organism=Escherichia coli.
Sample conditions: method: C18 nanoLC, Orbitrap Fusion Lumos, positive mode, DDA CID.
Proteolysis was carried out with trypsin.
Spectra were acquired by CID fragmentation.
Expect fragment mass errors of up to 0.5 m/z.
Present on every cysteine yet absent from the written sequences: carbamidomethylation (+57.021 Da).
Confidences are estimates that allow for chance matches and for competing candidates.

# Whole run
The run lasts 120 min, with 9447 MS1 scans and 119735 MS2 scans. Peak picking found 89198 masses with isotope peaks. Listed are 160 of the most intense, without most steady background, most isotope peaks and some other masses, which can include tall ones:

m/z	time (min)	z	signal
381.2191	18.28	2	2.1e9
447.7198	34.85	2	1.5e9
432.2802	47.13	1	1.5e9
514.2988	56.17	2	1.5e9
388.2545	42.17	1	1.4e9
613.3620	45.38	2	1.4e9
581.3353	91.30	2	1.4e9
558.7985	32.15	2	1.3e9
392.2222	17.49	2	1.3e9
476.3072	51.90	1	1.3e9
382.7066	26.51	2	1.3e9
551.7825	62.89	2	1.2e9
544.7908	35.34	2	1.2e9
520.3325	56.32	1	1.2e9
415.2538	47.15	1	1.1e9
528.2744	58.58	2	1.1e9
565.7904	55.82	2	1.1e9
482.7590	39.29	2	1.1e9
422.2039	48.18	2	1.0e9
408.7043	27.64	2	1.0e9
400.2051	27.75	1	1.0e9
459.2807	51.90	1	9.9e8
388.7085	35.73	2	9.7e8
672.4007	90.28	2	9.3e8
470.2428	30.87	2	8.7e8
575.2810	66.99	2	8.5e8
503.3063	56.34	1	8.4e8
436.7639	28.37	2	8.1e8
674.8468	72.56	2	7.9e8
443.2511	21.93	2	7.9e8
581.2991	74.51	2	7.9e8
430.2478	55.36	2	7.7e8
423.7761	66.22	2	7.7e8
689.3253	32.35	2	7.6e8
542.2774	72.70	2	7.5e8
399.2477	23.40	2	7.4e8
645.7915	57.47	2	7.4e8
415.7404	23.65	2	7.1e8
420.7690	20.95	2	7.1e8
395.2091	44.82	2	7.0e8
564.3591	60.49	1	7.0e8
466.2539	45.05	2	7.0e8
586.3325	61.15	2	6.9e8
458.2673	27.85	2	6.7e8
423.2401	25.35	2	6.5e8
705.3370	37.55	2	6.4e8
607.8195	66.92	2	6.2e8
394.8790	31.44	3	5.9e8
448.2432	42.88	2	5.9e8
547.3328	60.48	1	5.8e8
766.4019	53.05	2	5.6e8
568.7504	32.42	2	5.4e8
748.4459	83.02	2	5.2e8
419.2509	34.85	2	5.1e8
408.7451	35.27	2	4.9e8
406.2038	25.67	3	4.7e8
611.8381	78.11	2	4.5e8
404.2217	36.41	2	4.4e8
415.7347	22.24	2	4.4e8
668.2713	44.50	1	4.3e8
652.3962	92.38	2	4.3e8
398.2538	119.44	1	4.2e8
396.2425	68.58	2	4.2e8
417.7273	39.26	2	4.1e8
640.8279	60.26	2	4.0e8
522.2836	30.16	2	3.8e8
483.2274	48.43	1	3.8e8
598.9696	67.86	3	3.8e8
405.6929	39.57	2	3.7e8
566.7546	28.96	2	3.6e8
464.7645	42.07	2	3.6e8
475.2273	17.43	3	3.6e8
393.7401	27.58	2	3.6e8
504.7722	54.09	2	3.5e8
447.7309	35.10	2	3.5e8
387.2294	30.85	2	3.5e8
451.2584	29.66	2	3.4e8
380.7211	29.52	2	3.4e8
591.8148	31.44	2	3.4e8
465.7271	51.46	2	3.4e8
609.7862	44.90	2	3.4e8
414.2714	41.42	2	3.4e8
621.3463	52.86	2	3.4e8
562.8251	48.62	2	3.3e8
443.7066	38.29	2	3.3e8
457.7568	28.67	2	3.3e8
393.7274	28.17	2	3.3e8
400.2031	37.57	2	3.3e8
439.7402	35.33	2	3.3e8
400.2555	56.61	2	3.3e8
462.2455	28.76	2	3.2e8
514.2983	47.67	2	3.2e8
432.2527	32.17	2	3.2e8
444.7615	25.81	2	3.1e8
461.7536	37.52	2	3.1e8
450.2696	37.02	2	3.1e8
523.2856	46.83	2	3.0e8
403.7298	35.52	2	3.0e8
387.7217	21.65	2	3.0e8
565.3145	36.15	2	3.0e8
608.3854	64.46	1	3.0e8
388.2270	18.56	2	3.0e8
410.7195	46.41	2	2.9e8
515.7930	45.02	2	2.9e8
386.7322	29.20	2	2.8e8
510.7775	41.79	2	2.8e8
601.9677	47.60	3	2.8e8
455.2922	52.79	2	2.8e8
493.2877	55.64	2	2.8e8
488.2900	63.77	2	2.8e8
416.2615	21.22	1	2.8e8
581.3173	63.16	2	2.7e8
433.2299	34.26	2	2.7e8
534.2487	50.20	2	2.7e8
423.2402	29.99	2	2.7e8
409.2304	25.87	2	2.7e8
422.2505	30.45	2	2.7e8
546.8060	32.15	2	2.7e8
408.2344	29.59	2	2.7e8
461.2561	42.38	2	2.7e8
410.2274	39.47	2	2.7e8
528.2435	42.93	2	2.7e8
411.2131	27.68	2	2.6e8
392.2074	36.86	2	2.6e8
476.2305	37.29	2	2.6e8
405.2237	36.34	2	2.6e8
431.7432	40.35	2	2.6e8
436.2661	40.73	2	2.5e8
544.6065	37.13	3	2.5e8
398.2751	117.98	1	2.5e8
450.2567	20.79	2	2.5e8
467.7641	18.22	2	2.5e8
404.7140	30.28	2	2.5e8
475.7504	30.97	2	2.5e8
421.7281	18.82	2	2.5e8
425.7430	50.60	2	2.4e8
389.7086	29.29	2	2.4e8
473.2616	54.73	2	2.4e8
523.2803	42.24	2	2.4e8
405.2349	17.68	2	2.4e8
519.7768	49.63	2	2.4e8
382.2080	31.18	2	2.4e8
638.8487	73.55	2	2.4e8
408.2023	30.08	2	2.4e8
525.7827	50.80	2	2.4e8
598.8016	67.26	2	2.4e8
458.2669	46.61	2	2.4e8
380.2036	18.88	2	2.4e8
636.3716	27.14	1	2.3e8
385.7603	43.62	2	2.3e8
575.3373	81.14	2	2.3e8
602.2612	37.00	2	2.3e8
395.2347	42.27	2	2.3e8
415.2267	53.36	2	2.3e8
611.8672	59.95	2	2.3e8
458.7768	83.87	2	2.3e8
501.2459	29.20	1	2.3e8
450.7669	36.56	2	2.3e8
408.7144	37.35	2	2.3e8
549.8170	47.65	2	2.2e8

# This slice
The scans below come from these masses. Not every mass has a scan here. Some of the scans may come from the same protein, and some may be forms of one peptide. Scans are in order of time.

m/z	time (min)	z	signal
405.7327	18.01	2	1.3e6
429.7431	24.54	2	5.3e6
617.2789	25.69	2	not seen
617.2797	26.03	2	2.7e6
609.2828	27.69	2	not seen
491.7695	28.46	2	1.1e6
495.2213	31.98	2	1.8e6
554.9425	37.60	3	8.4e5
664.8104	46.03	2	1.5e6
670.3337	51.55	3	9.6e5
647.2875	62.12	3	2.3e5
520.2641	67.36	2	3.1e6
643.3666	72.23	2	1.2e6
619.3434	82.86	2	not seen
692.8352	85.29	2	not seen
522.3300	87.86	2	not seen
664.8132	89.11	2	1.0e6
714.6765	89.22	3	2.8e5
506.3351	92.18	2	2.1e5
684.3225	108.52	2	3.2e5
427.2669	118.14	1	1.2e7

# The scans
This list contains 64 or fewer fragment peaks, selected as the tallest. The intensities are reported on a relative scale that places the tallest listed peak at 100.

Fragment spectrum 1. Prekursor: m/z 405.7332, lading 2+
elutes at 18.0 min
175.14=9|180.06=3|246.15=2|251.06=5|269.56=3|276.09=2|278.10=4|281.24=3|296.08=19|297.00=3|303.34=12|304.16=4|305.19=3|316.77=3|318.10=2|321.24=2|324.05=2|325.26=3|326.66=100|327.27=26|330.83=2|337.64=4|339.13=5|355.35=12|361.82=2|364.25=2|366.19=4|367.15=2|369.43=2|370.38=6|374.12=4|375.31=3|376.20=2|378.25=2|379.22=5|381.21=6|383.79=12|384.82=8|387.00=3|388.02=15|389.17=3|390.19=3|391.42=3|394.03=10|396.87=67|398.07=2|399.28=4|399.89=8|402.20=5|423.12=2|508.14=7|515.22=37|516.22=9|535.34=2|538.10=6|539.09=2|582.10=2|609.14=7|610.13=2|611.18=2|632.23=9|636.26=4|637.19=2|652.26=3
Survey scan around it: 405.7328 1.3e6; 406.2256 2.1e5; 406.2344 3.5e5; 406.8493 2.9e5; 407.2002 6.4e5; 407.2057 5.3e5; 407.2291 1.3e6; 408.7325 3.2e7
Peptide matches:
* TGHLVQR (prob. 99%)
Source protein: Uncharacterized protein YrdD (yrdD, P45771)
Ions assigned:
y1: 175.14
b3-18: 278.10
b3: 296.08
y2: 303.34
y5^2: 326.66
y6^2: 355.35
parent-18^2: 396.87
y3: 402.20
b5: 508.14
y4: 515.22
y4 iso1: 516.22
b6: 636.26
y5: 652.26

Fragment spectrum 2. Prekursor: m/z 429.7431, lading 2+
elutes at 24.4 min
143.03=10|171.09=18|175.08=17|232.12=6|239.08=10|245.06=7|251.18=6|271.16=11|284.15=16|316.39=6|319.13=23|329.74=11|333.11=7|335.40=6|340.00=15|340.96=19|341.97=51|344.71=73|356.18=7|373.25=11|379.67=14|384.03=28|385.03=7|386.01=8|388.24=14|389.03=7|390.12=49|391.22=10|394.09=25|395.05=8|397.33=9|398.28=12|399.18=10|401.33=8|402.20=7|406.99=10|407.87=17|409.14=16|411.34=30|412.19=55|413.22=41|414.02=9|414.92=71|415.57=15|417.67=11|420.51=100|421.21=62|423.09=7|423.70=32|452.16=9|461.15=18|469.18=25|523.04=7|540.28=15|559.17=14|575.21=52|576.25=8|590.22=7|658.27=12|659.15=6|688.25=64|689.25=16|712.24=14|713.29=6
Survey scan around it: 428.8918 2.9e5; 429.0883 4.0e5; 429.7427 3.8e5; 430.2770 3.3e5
Peptide matches:
* AVINAASGR (prob. 99%)
Source protein: Maltose/maltodextrin-binding periplasmic protein (malE, P0AEY0)
Ions assigned:
a2: 143.03
b2: 171.09
y1: 175.08
y2: 232.12
b3: 284.15
y3: 319.13
y7^2: 344.71
y4: 390.12
y4 iso1: 391.22
b4: 398.28
parent-18^2: 420.51
b5-17: 452.16
y5: 461.15
b5: 469.18
b6: 540.28
y6: 575.21
y6 iso1: 576.25
y7: 688.25
y7 iso1: 689.25

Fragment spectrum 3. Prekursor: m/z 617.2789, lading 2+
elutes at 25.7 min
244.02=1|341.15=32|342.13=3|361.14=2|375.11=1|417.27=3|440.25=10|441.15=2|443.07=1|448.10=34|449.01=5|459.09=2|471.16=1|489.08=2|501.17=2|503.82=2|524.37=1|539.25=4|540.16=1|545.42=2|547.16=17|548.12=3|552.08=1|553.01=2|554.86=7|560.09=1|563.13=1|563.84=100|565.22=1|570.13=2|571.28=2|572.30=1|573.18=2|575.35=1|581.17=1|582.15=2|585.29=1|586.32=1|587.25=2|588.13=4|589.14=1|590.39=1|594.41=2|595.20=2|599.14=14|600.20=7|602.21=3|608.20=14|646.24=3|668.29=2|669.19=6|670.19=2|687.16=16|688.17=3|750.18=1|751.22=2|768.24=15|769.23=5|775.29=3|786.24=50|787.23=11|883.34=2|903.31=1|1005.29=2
Peptide matches:
* ADGSQEVVP(ox)CR (prob. 70%)
Source protein: Aconitate hydratase A (acnA, P25516), if the peptide is right
Ions assigned:
y3: 448.10
y3 iso1: 449.01
b5: 459.09
y4: 547.16
y4 iso1: 548.12
b6: 588.13
b6 iso1: 589.14
parent-18^2: 608.20
y5: 646.24
b7-18: 669.19
b7: 687.16
b7 iso1: 688.17
b8-18: 768.24
y6: 775.29
b8: 786.24
b8 iso1: 787.23

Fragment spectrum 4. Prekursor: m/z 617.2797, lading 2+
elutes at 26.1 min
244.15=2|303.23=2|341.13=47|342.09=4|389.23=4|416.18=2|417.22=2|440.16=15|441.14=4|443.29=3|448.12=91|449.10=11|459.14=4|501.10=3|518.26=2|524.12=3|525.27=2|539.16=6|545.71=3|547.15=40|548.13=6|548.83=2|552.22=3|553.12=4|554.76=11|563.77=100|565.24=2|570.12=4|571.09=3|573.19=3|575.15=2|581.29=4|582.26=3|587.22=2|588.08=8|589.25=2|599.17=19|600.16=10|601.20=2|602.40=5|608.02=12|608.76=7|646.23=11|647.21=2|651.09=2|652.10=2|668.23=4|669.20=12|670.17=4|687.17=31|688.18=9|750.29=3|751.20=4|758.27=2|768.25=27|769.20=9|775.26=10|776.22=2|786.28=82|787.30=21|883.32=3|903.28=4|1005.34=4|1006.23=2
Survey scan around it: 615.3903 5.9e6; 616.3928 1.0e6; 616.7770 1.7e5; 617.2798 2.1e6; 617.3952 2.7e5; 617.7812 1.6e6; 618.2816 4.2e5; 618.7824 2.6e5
Peptide matches:
* ADGSQEVVP(ox)CR (prob. 70%)
Source protein: Aconitate hydratase A (acnA, P25516), if the peptide is right
Ions assigned:
y3: 448.12
y3 iso1: 449.10
b5: 459.14
y9^2: 524.12
y4: 547.15
y4 iso1: 548.13
b6-18: 570.12
b6: 588.08
b6 iso1: 589.25
parent-18^2: 608.02
y5: 646.23
y5 iso1: 647.21
b7-18: 669.20
b7: 687.17
b7 iso1: 688.18
b8-18: 768.25
y6: 775.26
y6 iso1: 776.22
b8: 786.28
b8 iso1: 787.30
y7: 903.28

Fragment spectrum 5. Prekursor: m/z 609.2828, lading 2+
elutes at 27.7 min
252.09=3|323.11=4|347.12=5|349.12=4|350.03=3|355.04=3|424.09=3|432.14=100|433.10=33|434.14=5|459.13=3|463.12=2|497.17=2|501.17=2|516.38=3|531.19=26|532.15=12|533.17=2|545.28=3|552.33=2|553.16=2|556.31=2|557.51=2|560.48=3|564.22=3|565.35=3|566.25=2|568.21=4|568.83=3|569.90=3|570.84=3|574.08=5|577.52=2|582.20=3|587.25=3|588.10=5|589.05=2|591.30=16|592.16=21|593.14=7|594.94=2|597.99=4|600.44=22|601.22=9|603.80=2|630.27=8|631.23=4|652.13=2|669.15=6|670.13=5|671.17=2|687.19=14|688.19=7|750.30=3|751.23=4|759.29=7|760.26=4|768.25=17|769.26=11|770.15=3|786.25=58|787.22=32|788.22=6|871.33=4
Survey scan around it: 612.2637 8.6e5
Peptide matches:
* ADGSQEVVPCR (prob. 99%)
Source protein: Aconitate hydratase A (acnA, P25516)
Ions assigned:
y3: 432.14
y3 iso1: 433.10
b5: 459.13
y4: 531.19
y4 iso1: 532.15
b6: 588.10
b6 iso1: 589.05
parent-18^2: 600.44
y5: 630.27
y5 iso1: 631.23
b7-18: 669.15
b7: 687.19
b7 iso1: 688.19
y6: 759.29
b8-18: 768.25
b8: 786.25
b8 iso1: 787.22

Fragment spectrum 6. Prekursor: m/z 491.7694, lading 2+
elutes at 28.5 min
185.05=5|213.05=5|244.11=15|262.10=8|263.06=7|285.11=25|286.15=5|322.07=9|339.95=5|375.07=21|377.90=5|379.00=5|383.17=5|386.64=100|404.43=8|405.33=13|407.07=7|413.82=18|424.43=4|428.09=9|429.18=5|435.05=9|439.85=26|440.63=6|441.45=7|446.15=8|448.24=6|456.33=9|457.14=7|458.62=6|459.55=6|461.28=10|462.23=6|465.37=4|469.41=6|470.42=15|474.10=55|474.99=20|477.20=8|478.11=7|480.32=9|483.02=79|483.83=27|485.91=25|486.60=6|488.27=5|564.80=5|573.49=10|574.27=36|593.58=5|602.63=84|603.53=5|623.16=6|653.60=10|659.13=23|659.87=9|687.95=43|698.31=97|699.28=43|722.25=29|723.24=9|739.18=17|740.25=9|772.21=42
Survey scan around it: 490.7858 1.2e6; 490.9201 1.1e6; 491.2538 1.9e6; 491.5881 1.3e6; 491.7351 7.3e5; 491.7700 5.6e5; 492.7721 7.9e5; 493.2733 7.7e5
Peptide matches:
* VGQPLPSER (prob. 40%)
Source protein: Glc operon transcriptional activator (glcC, P0ACL5), if the peptide is right
Ions assigned:
b3: 285.11
y7^2: 413.82
b5-18: 477.20
parent-18^2: 483.02
y4: 488.27
b6-18: 574.27
y6: 698.31
y6 iso1: 699.28

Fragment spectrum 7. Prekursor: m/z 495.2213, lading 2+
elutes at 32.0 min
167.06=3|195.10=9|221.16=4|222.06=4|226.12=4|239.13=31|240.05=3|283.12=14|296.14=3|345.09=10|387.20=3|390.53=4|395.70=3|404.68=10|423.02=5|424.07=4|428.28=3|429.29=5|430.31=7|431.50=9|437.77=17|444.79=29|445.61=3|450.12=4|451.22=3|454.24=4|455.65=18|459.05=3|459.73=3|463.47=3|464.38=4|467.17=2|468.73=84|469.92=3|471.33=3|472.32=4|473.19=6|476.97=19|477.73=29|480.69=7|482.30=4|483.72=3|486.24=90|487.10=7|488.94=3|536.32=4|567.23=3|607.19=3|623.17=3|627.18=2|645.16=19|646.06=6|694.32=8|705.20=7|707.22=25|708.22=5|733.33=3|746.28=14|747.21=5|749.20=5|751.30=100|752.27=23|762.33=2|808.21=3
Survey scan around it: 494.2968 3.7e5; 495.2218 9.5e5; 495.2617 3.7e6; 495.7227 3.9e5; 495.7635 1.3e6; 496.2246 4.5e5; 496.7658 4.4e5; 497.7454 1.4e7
Peptide matches:
* DKTYHYY (prob. 98%)
Source protein: Aconitate hydratase A (acnA, P25516)
Ions assigned:
b2-18: 226.12
y2 or b3: 345.09
b6^2: 404.68
y6^2: 437.77
parent-18^2: 486.24
y4: 645.16
y4 iso1: 646.06
y5: 746.28
y5 iso1: 747.21
b6: 808.21

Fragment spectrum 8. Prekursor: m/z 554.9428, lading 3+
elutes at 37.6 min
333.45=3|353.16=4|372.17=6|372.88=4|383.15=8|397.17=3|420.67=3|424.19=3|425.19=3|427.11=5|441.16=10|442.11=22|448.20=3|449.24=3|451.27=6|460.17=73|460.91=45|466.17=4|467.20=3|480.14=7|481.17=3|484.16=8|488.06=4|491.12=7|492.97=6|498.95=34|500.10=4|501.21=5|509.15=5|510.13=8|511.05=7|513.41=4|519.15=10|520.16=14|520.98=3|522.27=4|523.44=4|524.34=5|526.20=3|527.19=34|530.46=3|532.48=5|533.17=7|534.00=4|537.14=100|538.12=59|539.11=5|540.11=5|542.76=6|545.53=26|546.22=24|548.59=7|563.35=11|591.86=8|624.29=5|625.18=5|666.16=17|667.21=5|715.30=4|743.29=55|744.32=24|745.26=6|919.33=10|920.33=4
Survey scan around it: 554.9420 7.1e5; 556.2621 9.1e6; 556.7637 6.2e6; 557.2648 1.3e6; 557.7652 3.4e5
Peptide matches:
* IRNEMVPGVEGGM(ox)TR at M+1 (prob. 99%)
Source protein: Aconitate hydratase A (acnA, P25516)
Ions assigned:
y7^2: 383.15
b7^2: 420.67
y9^2: 460.17
y4: 480.14
b9^2: 498.95
y10^2: 510.13
y5-18: 519.15
y5-17: 520.16
y5-17 iso1: 520.98
y5: 537.14
b10^2: 563.35
y6: 666.16
y6 iso1: 667.21
b6: 743.29
y9: 919.33
y9 iso1: 920.33

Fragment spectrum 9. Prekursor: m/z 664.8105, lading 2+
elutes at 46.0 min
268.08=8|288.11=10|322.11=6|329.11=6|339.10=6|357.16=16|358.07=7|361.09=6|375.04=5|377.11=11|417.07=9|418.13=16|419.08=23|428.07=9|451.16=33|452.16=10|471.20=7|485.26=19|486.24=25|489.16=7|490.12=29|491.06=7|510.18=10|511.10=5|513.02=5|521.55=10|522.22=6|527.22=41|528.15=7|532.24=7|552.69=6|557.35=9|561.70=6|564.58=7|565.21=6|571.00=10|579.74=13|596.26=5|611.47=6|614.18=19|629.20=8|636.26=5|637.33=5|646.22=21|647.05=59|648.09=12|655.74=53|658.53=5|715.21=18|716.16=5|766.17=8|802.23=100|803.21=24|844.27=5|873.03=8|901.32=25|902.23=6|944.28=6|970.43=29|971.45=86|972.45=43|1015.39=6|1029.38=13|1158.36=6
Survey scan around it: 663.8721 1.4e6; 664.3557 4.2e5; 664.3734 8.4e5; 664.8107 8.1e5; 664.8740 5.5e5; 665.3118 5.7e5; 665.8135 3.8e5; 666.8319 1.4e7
Peptide matches:
* AVEQVSTEM(diox)FR (prob. 90%)
Source protein: Aconitate hydratase A (acnA, P25516)
Ions assigned:
y2: 322.11
b4: 428.07
y7^2: 451.16
y3: 485.26
b5-17: 510.18
b5: 527.22
b5 iso1: 528.15
y9^2: 579.74
y4: 614.18
y10^2: 629.20
parent-18^2: 655.74
y5: 715.21
y5 iso1: 716.16
y6: 802.23
y6 iso1: 803.21
b8: 844.27
y7: 901.32
y7 iso1: 902.23
y8: 1029.38
y9: 1158.36

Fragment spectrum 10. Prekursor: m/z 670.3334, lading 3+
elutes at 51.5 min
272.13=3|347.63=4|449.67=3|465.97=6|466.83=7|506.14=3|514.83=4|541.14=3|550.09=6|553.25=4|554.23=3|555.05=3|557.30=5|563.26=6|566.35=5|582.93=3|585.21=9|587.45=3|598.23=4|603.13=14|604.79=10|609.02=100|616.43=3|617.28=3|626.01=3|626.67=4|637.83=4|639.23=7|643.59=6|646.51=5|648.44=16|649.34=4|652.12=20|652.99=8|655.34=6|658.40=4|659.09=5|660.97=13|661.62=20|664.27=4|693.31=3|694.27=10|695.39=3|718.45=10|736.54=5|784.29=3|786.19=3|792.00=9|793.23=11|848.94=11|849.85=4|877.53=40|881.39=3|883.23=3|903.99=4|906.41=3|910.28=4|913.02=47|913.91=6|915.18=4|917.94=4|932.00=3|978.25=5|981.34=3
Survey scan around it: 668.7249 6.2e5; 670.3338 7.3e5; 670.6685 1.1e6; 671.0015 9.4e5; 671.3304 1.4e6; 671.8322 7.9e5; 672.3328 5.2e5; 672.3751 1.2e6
Peptide matches:
* ALAGNM(ox)NINLASEPIGHDR (prob. 99%)
Source protein: Aconitate hydratase A (acnA, P25516)
Ions assigned:
y17-18^3: 603.13
y11^2: 604.79
y17^3: 609.02
y12^2: 661.62
y6: 694.27
y6 iso1: 695.39
y13^2: 718.45
y14^2 or b16^2: 792.00
y15^2: 848.94
y16^2: 877.53
y17^2: 913.02
y9: 981.34

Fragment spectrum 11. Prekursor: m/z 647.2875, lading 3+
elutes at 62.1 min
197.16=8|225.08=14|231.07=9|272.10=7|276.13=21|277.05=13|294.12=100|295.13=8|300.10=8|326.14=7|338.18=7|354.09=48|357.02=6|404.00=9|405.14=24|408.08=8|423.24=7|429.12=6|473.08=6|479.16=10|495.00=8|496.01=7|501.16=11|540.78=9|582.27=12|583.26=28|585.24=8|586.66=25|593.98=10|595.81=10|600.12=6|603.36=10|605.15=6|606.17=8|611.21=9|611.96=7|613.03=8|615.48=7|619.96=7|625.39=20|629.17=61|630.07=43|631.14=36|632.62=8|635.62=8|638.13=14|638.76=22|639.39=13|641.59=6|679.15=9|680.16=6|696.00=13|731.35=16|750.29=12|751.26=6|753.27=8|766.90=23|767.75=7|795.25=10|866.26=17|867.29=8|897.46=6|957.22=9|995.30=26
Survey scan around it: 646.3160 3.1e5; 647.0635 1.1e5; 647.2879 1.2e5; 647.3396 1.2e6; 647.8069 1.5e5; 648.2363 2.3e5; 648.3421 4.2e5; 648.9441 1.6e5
Peptide matches:
* (+26)-HM(ox)NADTDYSIAEAAFNK (prob. 85%)
Source protein: Maltose/maltodextrin-binding periplasmic protein (malE, P0AEY0)
Ions assigned:
y3 or b3-17: 408.08
y8-18^2: 423.24
y4: 479.16
a5: 583.26
b10^2: 595.81
b5: 611.21
parent-18^3: 641.59
y6: 679.15
b12^2: 696.00
b13^2: 731.35
y7: 750.29
y7 iso1: 751.26
b14^2: 766.90
b16^2: 897.46

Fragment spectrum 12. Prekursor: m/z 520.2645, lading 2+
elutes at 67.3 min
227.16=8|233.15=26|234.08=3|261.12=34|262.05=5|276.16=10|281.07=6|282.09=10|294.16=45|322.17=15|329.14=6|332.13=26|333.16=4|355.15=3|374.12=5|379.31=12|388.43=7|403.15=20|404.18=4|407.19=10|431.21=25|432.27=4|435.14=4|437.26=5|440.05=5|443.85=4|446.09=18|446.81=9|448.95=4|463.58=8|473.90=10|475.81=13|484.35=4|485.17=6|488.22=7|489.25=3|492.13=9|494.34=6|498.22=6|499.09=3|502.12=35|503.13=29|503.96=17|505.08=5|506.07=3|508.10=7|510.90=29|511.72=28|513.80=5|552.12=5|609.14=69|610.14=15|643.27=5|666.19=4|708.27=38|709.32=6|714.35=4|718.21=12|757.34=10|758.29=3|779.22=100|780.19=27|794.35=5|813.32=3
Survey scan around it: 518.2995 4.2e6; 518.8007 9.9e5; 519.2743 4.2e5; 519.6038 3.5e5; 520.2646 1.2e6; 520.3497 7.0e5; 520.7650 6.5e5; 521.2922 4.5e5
Peptide matches:
* FLAVGDDFR (prob. 99%)
Source protein: Bifunctional riboflavin kinase/FMN adenylyltransferase (ribF, P0AG42)
Ions assigned:
a2: 233.15
b2: 261.12
y2: 322.17
b3: 332.13
b4: 431.21
b4 iso1: 432.27
y3: 437.26
y8^2: 446.81
b5: 488.22
y4: 552.12
y5: 609.14
y5 iso1: 610.14
y6: 708.27
y6 iso1: 709.32
b7: 718.21
y7: 779.22
y7 iso1: 780.19

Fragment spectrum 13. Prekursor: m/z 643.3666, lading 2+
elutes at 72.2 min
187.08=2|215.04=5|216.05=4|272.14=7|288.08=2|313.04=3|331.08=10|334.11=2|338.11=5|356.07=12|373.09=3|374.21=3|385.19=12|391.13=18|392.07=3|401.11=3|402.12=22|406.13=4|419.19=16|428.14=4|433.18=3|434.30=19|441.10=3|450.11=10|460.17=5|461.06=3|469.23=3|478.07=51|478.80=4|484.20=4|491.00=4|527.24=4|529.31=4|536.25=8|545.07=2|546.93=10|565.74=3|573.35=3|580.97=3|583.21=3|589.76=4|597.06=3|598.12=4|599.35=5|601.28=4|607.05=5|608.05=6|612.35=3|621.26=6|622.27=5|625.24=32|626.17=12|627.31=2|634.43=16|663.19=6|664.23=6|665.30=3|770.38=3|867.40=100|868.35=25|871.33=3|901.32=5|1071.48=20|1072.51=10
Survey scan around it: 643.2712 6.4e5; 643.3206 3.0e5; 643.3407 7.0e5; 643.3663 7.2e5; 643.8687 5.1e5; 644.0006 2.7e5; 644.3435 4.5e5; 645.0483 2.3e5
Peptide matches:
* TIGFPTANVPLR (prob. 99%)
Source protein: Bifunctional riboflavin kinase/FMN adenylyltransferase (ribF, P0AG42)
Ions assigned:
a2: 187.08
b2: 215.04
b3: 272.14
y2: 288.08
y3: 385.19
a4: 391.13
b4-18: 401.11
b4-17: 402.12
b4: 419.19
y8^2: 434.30
y4: 484.20
y10^2: 536.25
b6-18: 599.35
parent-18^2: 634.43
y7: 770.38
y8: 867.40
y8 iso1: 868.35
y10: 1071.48
y10 iso1: 1072.51

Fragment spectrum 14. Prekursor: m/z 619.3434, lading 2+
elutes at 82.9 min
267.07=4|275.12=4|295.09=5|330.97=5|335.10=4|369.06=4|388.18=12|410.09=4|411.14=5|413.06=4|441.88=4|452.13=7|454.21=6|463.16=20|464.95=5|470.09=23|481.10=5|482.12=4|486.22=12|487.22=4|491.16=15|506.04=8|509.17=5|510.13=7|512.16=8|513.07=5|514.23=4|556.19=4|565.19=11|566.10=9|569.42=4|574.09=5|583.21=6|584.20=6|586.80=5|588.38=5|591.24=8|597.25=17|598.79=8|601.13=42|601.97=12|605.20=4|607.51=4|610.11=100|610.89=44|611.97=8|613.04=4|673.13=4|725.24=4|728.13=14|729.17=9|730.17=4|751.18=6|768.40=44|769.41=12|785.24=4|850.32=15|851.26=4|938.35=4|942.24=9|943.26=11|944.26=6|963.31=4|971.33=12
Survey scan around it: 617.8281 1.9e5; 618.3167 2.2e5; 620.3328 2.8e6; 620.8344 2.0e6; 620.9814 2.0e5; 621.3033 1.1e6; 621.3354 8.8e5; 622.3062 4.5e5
Peptide matches:
* (pyro)-QEQTPLAVIAGK (prob. 85%)
Source protein: Aconitate hydratase A (acnA, P25516)
Ions assigned:
y3: 275.12
b3: 369.06
y4: 388.18
b4-18: 452.13
b4: 470.09
parent-18^2: 610.11
b7: 751.18
y8: 768.40
y8 iso1: 769.41
b8: 850.32
b8 iso1: 851.26
b9: 963.31

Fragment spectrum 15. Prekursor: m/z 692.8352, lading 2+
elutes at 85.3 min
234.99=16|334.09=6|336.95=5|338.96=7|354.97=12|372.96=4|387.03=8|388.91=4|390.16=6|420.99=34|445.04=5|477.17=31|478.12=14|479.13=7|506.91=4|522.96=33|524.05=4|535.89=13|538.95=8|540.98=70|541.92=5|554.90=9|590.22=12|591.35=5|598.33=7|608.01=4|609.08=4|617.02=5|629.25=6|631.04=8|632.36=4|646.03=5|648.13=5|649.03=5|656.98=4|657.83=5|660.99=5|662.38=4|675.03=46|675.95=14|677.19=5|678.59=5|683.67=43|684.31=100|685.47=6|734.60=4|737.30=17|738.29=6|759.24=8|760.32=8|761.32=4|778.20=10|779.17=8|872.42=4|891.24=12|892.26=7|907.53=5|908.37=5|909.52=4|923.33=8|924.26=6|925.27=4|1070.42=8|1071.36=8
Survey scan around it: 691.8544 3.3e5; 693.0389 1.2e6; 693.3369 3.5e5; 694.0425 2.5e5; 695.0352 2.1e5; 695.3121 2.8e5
Peptide matches:
* QWFGEFISQSR (prob. 99%)
Source protein: Ribosomal protein uL16 3-hydroxylase (roxA, P27431)
Ions assigned:
y3: 390.16
b3-17: 445.04
y4: 477.17
y9^2: 535.89
y5: 590.22
y5 iso1: 591.35
b5: 648.13
parent-18^2: 683.67
y6: 737.30
y6 iso1: 738.29
b6-17: 778.20
b7-17: 891.24
b7-17 iso1: 892.26
b7: 908.37
y8: 923.33
y8 iso1: 924.26
y9: 1070.42

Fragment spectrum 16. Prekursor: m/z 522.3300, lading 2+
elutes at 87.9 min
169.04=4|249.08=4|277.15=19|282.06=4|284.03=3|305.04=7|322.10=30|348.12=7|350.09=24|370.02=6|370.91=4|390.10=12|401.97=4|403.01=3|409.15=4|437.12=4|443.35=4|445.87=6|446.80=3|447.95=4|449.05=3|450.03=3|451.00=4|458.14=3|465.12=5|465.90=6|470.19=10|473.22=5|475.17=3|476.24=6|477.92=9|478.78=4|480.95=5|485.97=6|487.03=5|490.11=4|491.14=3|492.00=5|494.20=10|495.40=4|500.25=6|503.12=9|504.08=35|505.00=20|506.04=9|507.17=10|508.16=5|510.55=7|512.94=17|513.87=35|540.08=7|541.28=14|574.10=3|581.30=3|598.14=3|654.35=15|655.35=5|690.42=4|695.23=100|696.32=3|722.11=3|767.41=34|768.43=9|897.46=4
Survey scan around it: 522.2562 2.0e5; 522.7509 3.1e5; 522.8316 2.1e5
Peptide matches:
* LM(diox)LLAPIIK (prob. 90%)
Source protein: UvrABC system protein A (uvrA, Q8X5U9)
Ions assigned:
a2: 249.08
b2: 277.15
b3: 390.10
y4: 470.19
a4: 475.17
b4: 503.12
y5: 541.28
y6: 654.35
y6 iso1: 655.35
y7: 767.41
y7 iso1: 768.43
b8: 897.46

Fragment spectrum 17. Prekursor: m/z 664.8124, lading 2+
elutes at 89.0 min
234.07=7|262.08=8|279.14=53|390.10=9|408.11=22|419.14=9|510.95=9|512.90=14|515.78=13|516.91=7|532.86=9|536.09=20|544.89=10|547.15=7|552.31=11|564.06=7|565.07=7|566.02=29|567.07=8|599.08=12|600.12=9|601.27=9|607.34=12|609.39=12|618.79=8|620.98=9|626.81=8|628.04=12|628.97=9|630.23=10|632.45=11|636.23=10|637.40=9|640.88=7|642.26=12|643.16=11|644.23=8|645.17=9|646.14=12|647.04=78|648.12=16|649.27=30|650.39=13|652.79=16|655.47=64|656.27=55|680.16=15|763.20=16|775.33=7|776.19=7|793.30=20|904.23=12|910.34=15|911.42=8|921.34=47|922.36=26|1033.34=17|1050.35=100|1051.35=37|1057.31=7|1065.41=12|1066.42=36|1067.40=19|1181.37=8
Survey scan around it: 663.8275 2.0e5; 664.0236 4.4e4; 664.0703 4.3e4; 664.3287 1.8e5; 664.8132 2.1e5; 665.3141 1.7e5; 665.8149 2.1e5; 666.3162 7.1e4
Peptide matches:
* SALM(ox)FNLQEPY (prob. 99%)
Source protein: Maltose/maltodextrin-binding periplasmic protein (malE, P0AEY0)
Ions assigned:
y2: 279.14
y3-18: 390.10
y3: 408.11
b4: 419.14
y4: 536.09
b5: 566.02
b5 iso1: 567.07
y5: 649.27
y5 iso1: 650.39
parent-18^2: 655.47
b6: 680.16
y6: 763.20
b7-18: 775.33
b7-17: 776.19
b7: 793.30
b8-17: 904.23
y7: 910.34
y7 iso1: 911.42
b8: 921.34
b8 iso1: 922.36
b9-17: 1033.34
b9: 1050.35
b9 iso1: 1051.35
y8: 1057.31

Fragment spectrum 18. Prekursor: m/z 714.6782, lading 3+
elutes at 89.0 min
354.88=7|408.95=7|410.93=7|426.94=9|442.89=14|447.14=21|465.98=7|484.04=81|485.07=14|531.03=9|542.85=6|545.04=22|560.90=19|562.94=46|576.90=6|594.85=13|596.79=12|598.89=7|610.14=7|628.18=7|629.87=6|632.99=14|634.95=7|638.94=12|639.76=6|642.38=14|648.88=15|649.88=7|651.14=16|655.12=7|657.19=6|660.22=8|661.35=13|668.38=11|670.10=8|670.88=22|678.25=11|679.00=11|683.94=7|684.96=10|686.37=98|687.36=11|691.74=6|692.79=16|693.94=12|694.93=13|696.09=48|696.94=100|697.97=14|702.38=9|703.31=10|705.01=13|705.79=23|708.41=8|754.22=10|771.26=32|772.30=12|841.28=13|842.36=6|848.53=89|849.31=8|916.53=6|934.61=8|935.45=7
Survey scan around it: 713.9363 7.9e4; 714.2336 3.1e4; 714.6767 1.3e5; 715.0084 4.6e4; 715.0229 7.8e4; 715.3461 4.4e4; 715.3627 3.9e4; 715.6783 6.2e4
Peptide matches: not identified

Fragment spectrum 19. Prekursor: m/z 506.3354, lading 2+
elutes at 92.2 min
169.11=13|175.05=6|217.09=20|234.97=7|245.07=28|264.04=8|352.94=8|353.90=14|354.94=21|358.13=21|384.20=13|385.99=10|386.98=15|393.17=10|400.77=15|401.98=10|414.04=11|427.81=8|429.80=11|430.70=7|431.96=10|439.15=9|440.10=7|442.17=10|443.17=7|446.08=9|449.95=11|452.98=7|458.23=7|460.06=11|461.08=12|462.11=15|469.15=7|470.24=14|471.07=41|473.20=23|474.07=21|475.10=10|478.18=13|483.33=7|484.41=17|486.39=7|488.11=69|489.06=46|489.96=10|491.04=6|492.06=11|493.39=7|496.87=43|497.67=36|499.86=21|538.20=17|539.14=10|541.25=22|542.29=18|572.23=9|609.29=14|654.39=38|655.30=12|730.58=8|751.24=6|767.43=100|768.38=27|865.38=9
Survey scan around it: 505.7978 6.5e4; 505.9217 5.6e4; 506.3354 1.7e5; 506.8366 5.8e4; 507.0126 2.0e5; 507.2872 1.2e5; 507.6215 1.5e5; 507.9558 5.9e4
Relative to scan 16, this peptide measures about 31.99 Da lighter. Shared peaks include that scan's y4, y5, y6 and y7. Shifted by that mass: scan 16's b2 to 245.07, b3 to 358.13.
Peptide matches:
* LMLLAPIIK (prob. 99%)
Source protein: UvrABC system protein A (uvrA, Q8X5U9)
Ions assigned:
a2: 217.09
b2: 245.07
b3: 358.13
y7^2: 384.20
y8^2: 449.95
y4: 470.24
parent-18^2: 496.87
y5: 541.25
y6: 654.39
y6 iso1: 655.30
y7: 767.43
y7 iso1: 768.38

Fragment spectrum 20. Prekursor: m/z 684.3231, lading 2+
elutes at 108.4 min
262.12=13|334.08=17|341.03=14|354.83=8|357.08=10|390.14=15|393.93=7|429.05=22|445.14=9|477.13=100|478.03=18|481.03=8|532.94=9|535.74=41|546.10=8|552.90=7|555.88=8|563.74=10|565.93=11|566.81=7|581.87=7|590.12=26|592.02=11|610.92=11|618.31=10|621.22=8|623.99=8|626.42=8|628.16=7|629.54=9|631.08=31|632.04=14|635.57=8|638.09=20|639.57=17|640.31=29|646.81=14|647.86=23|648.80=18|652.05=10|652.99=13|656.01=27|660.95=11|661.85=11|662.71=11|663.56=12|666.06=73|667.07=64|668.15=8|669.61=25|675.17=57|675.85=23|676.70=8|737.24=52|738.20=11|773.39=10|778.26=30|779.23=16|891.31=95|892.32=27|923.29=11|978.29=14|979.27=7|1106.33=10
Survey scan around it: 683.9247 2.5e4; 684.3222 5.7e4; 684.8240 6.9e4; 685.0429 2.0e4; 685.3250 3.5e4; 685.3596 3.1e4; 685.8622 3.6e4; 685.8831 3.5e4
Compared with scan 15, the neutral mass is about 17.02 Da lighter. Shared peaks include scan 15's y3, y4, y5, y6, y8 and y9^2. Moved by the same mass: scan 15's b5 to 631.08, b7 to 891.31.
Peptide matches:
* (pyro)-QWFGEFISQSR (prob. 99%)
Source protein: Ribosomal protein uL16 3-hydroxylase (roxA, P27431)
Ions assigned:
y2: 262.12
y3: 390.14
b3: 445.14
y4: 477.13
y4 iso1: 478.03
y9^2: 535.74
y5: 590.12
b5: 631.08
b5 iso1: 632.04
parent-18^2: 675.17
y6: 737.24
y6 iso1: 738.20
b6: 778.26
b6 iso1: 779.23
b7: 891.31
b7 iso1: 892.32
y8: 923.29
b8: 978.29
b8 iso1: 979.27
b9: 1106.33

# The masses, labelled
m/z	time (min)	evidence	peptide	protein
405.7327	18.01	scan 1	TGHLVQR	yrdD
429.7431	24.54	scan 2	AVINAASGR	malE
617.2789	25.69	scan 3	ADGSQEVVP(ox)CR (uncertain)	acnA, if the peptide is right
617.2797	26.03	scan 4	ADGSQEVVP(ox)CR (uncertain)	acnA, if the peptide is right
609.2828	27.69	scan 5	ADGSQEVVPCR	acnA
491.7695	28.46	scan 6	VGQPLPSER (only a guess)	glcC, if the peptide is right
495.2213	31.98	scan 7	DKTYHYY	acnA
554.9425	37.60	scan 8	IRNEMVPGVEGGM(ox)TR at M+1	acnA
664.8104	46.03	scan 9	AVEQVSTEM(diox)FR	acnA
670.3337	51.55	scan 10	ALAGNM(ox)NINLASEPIGHDR	acnA
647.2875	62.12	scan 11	(+26)-HM(ox)NADTDYSIAEAAFNK	malE
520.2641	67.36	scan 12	FLAVGDDFR	ribF
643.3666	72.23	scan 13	TIGFPTANVPLR	ribF
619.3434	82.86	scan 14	(pyro)-QEQTPLAVIAGK	acnA
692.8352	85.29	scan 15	QWFGEFISQSR	roxA
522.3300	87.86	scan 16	LM(diox)LLAPIIK	uvrA
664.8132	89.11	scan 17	SALM(ox)FNLQEPY	malE
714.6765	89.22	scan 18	unassigned	-
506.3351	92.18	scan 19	LMLLAPIIK	uvrA
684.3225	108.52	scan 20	(pyro)-QWFGEFISQSR	roxA
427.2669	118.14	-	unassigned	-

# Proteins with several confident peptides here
- Scans 2, 11 and 17: 3 peptides of Maltose/maltodextrin-binding periplasmic protein (malE, P0AEY0). These scans cover residues 171-181, 229-245 and 372-380 of its 396 residues.
- Scans 5, 7, 8, 9, 10 and 14: 6 peptides of Aconitate hydratase A (acnA, P25516). These scans cover residues 17-23, 559-577, 597-607, 726-740, 759-770 and 854-864 of its 891 residues. Scans 3 and 4 may belong here too.
- Scans 12 and 13: 2 peptides of Bifunctional riboflavin kinase/FMN adenylyltransferase (ribF, P0AG42). These scans cover residues 120-128 and 204-215 of its 313 residues.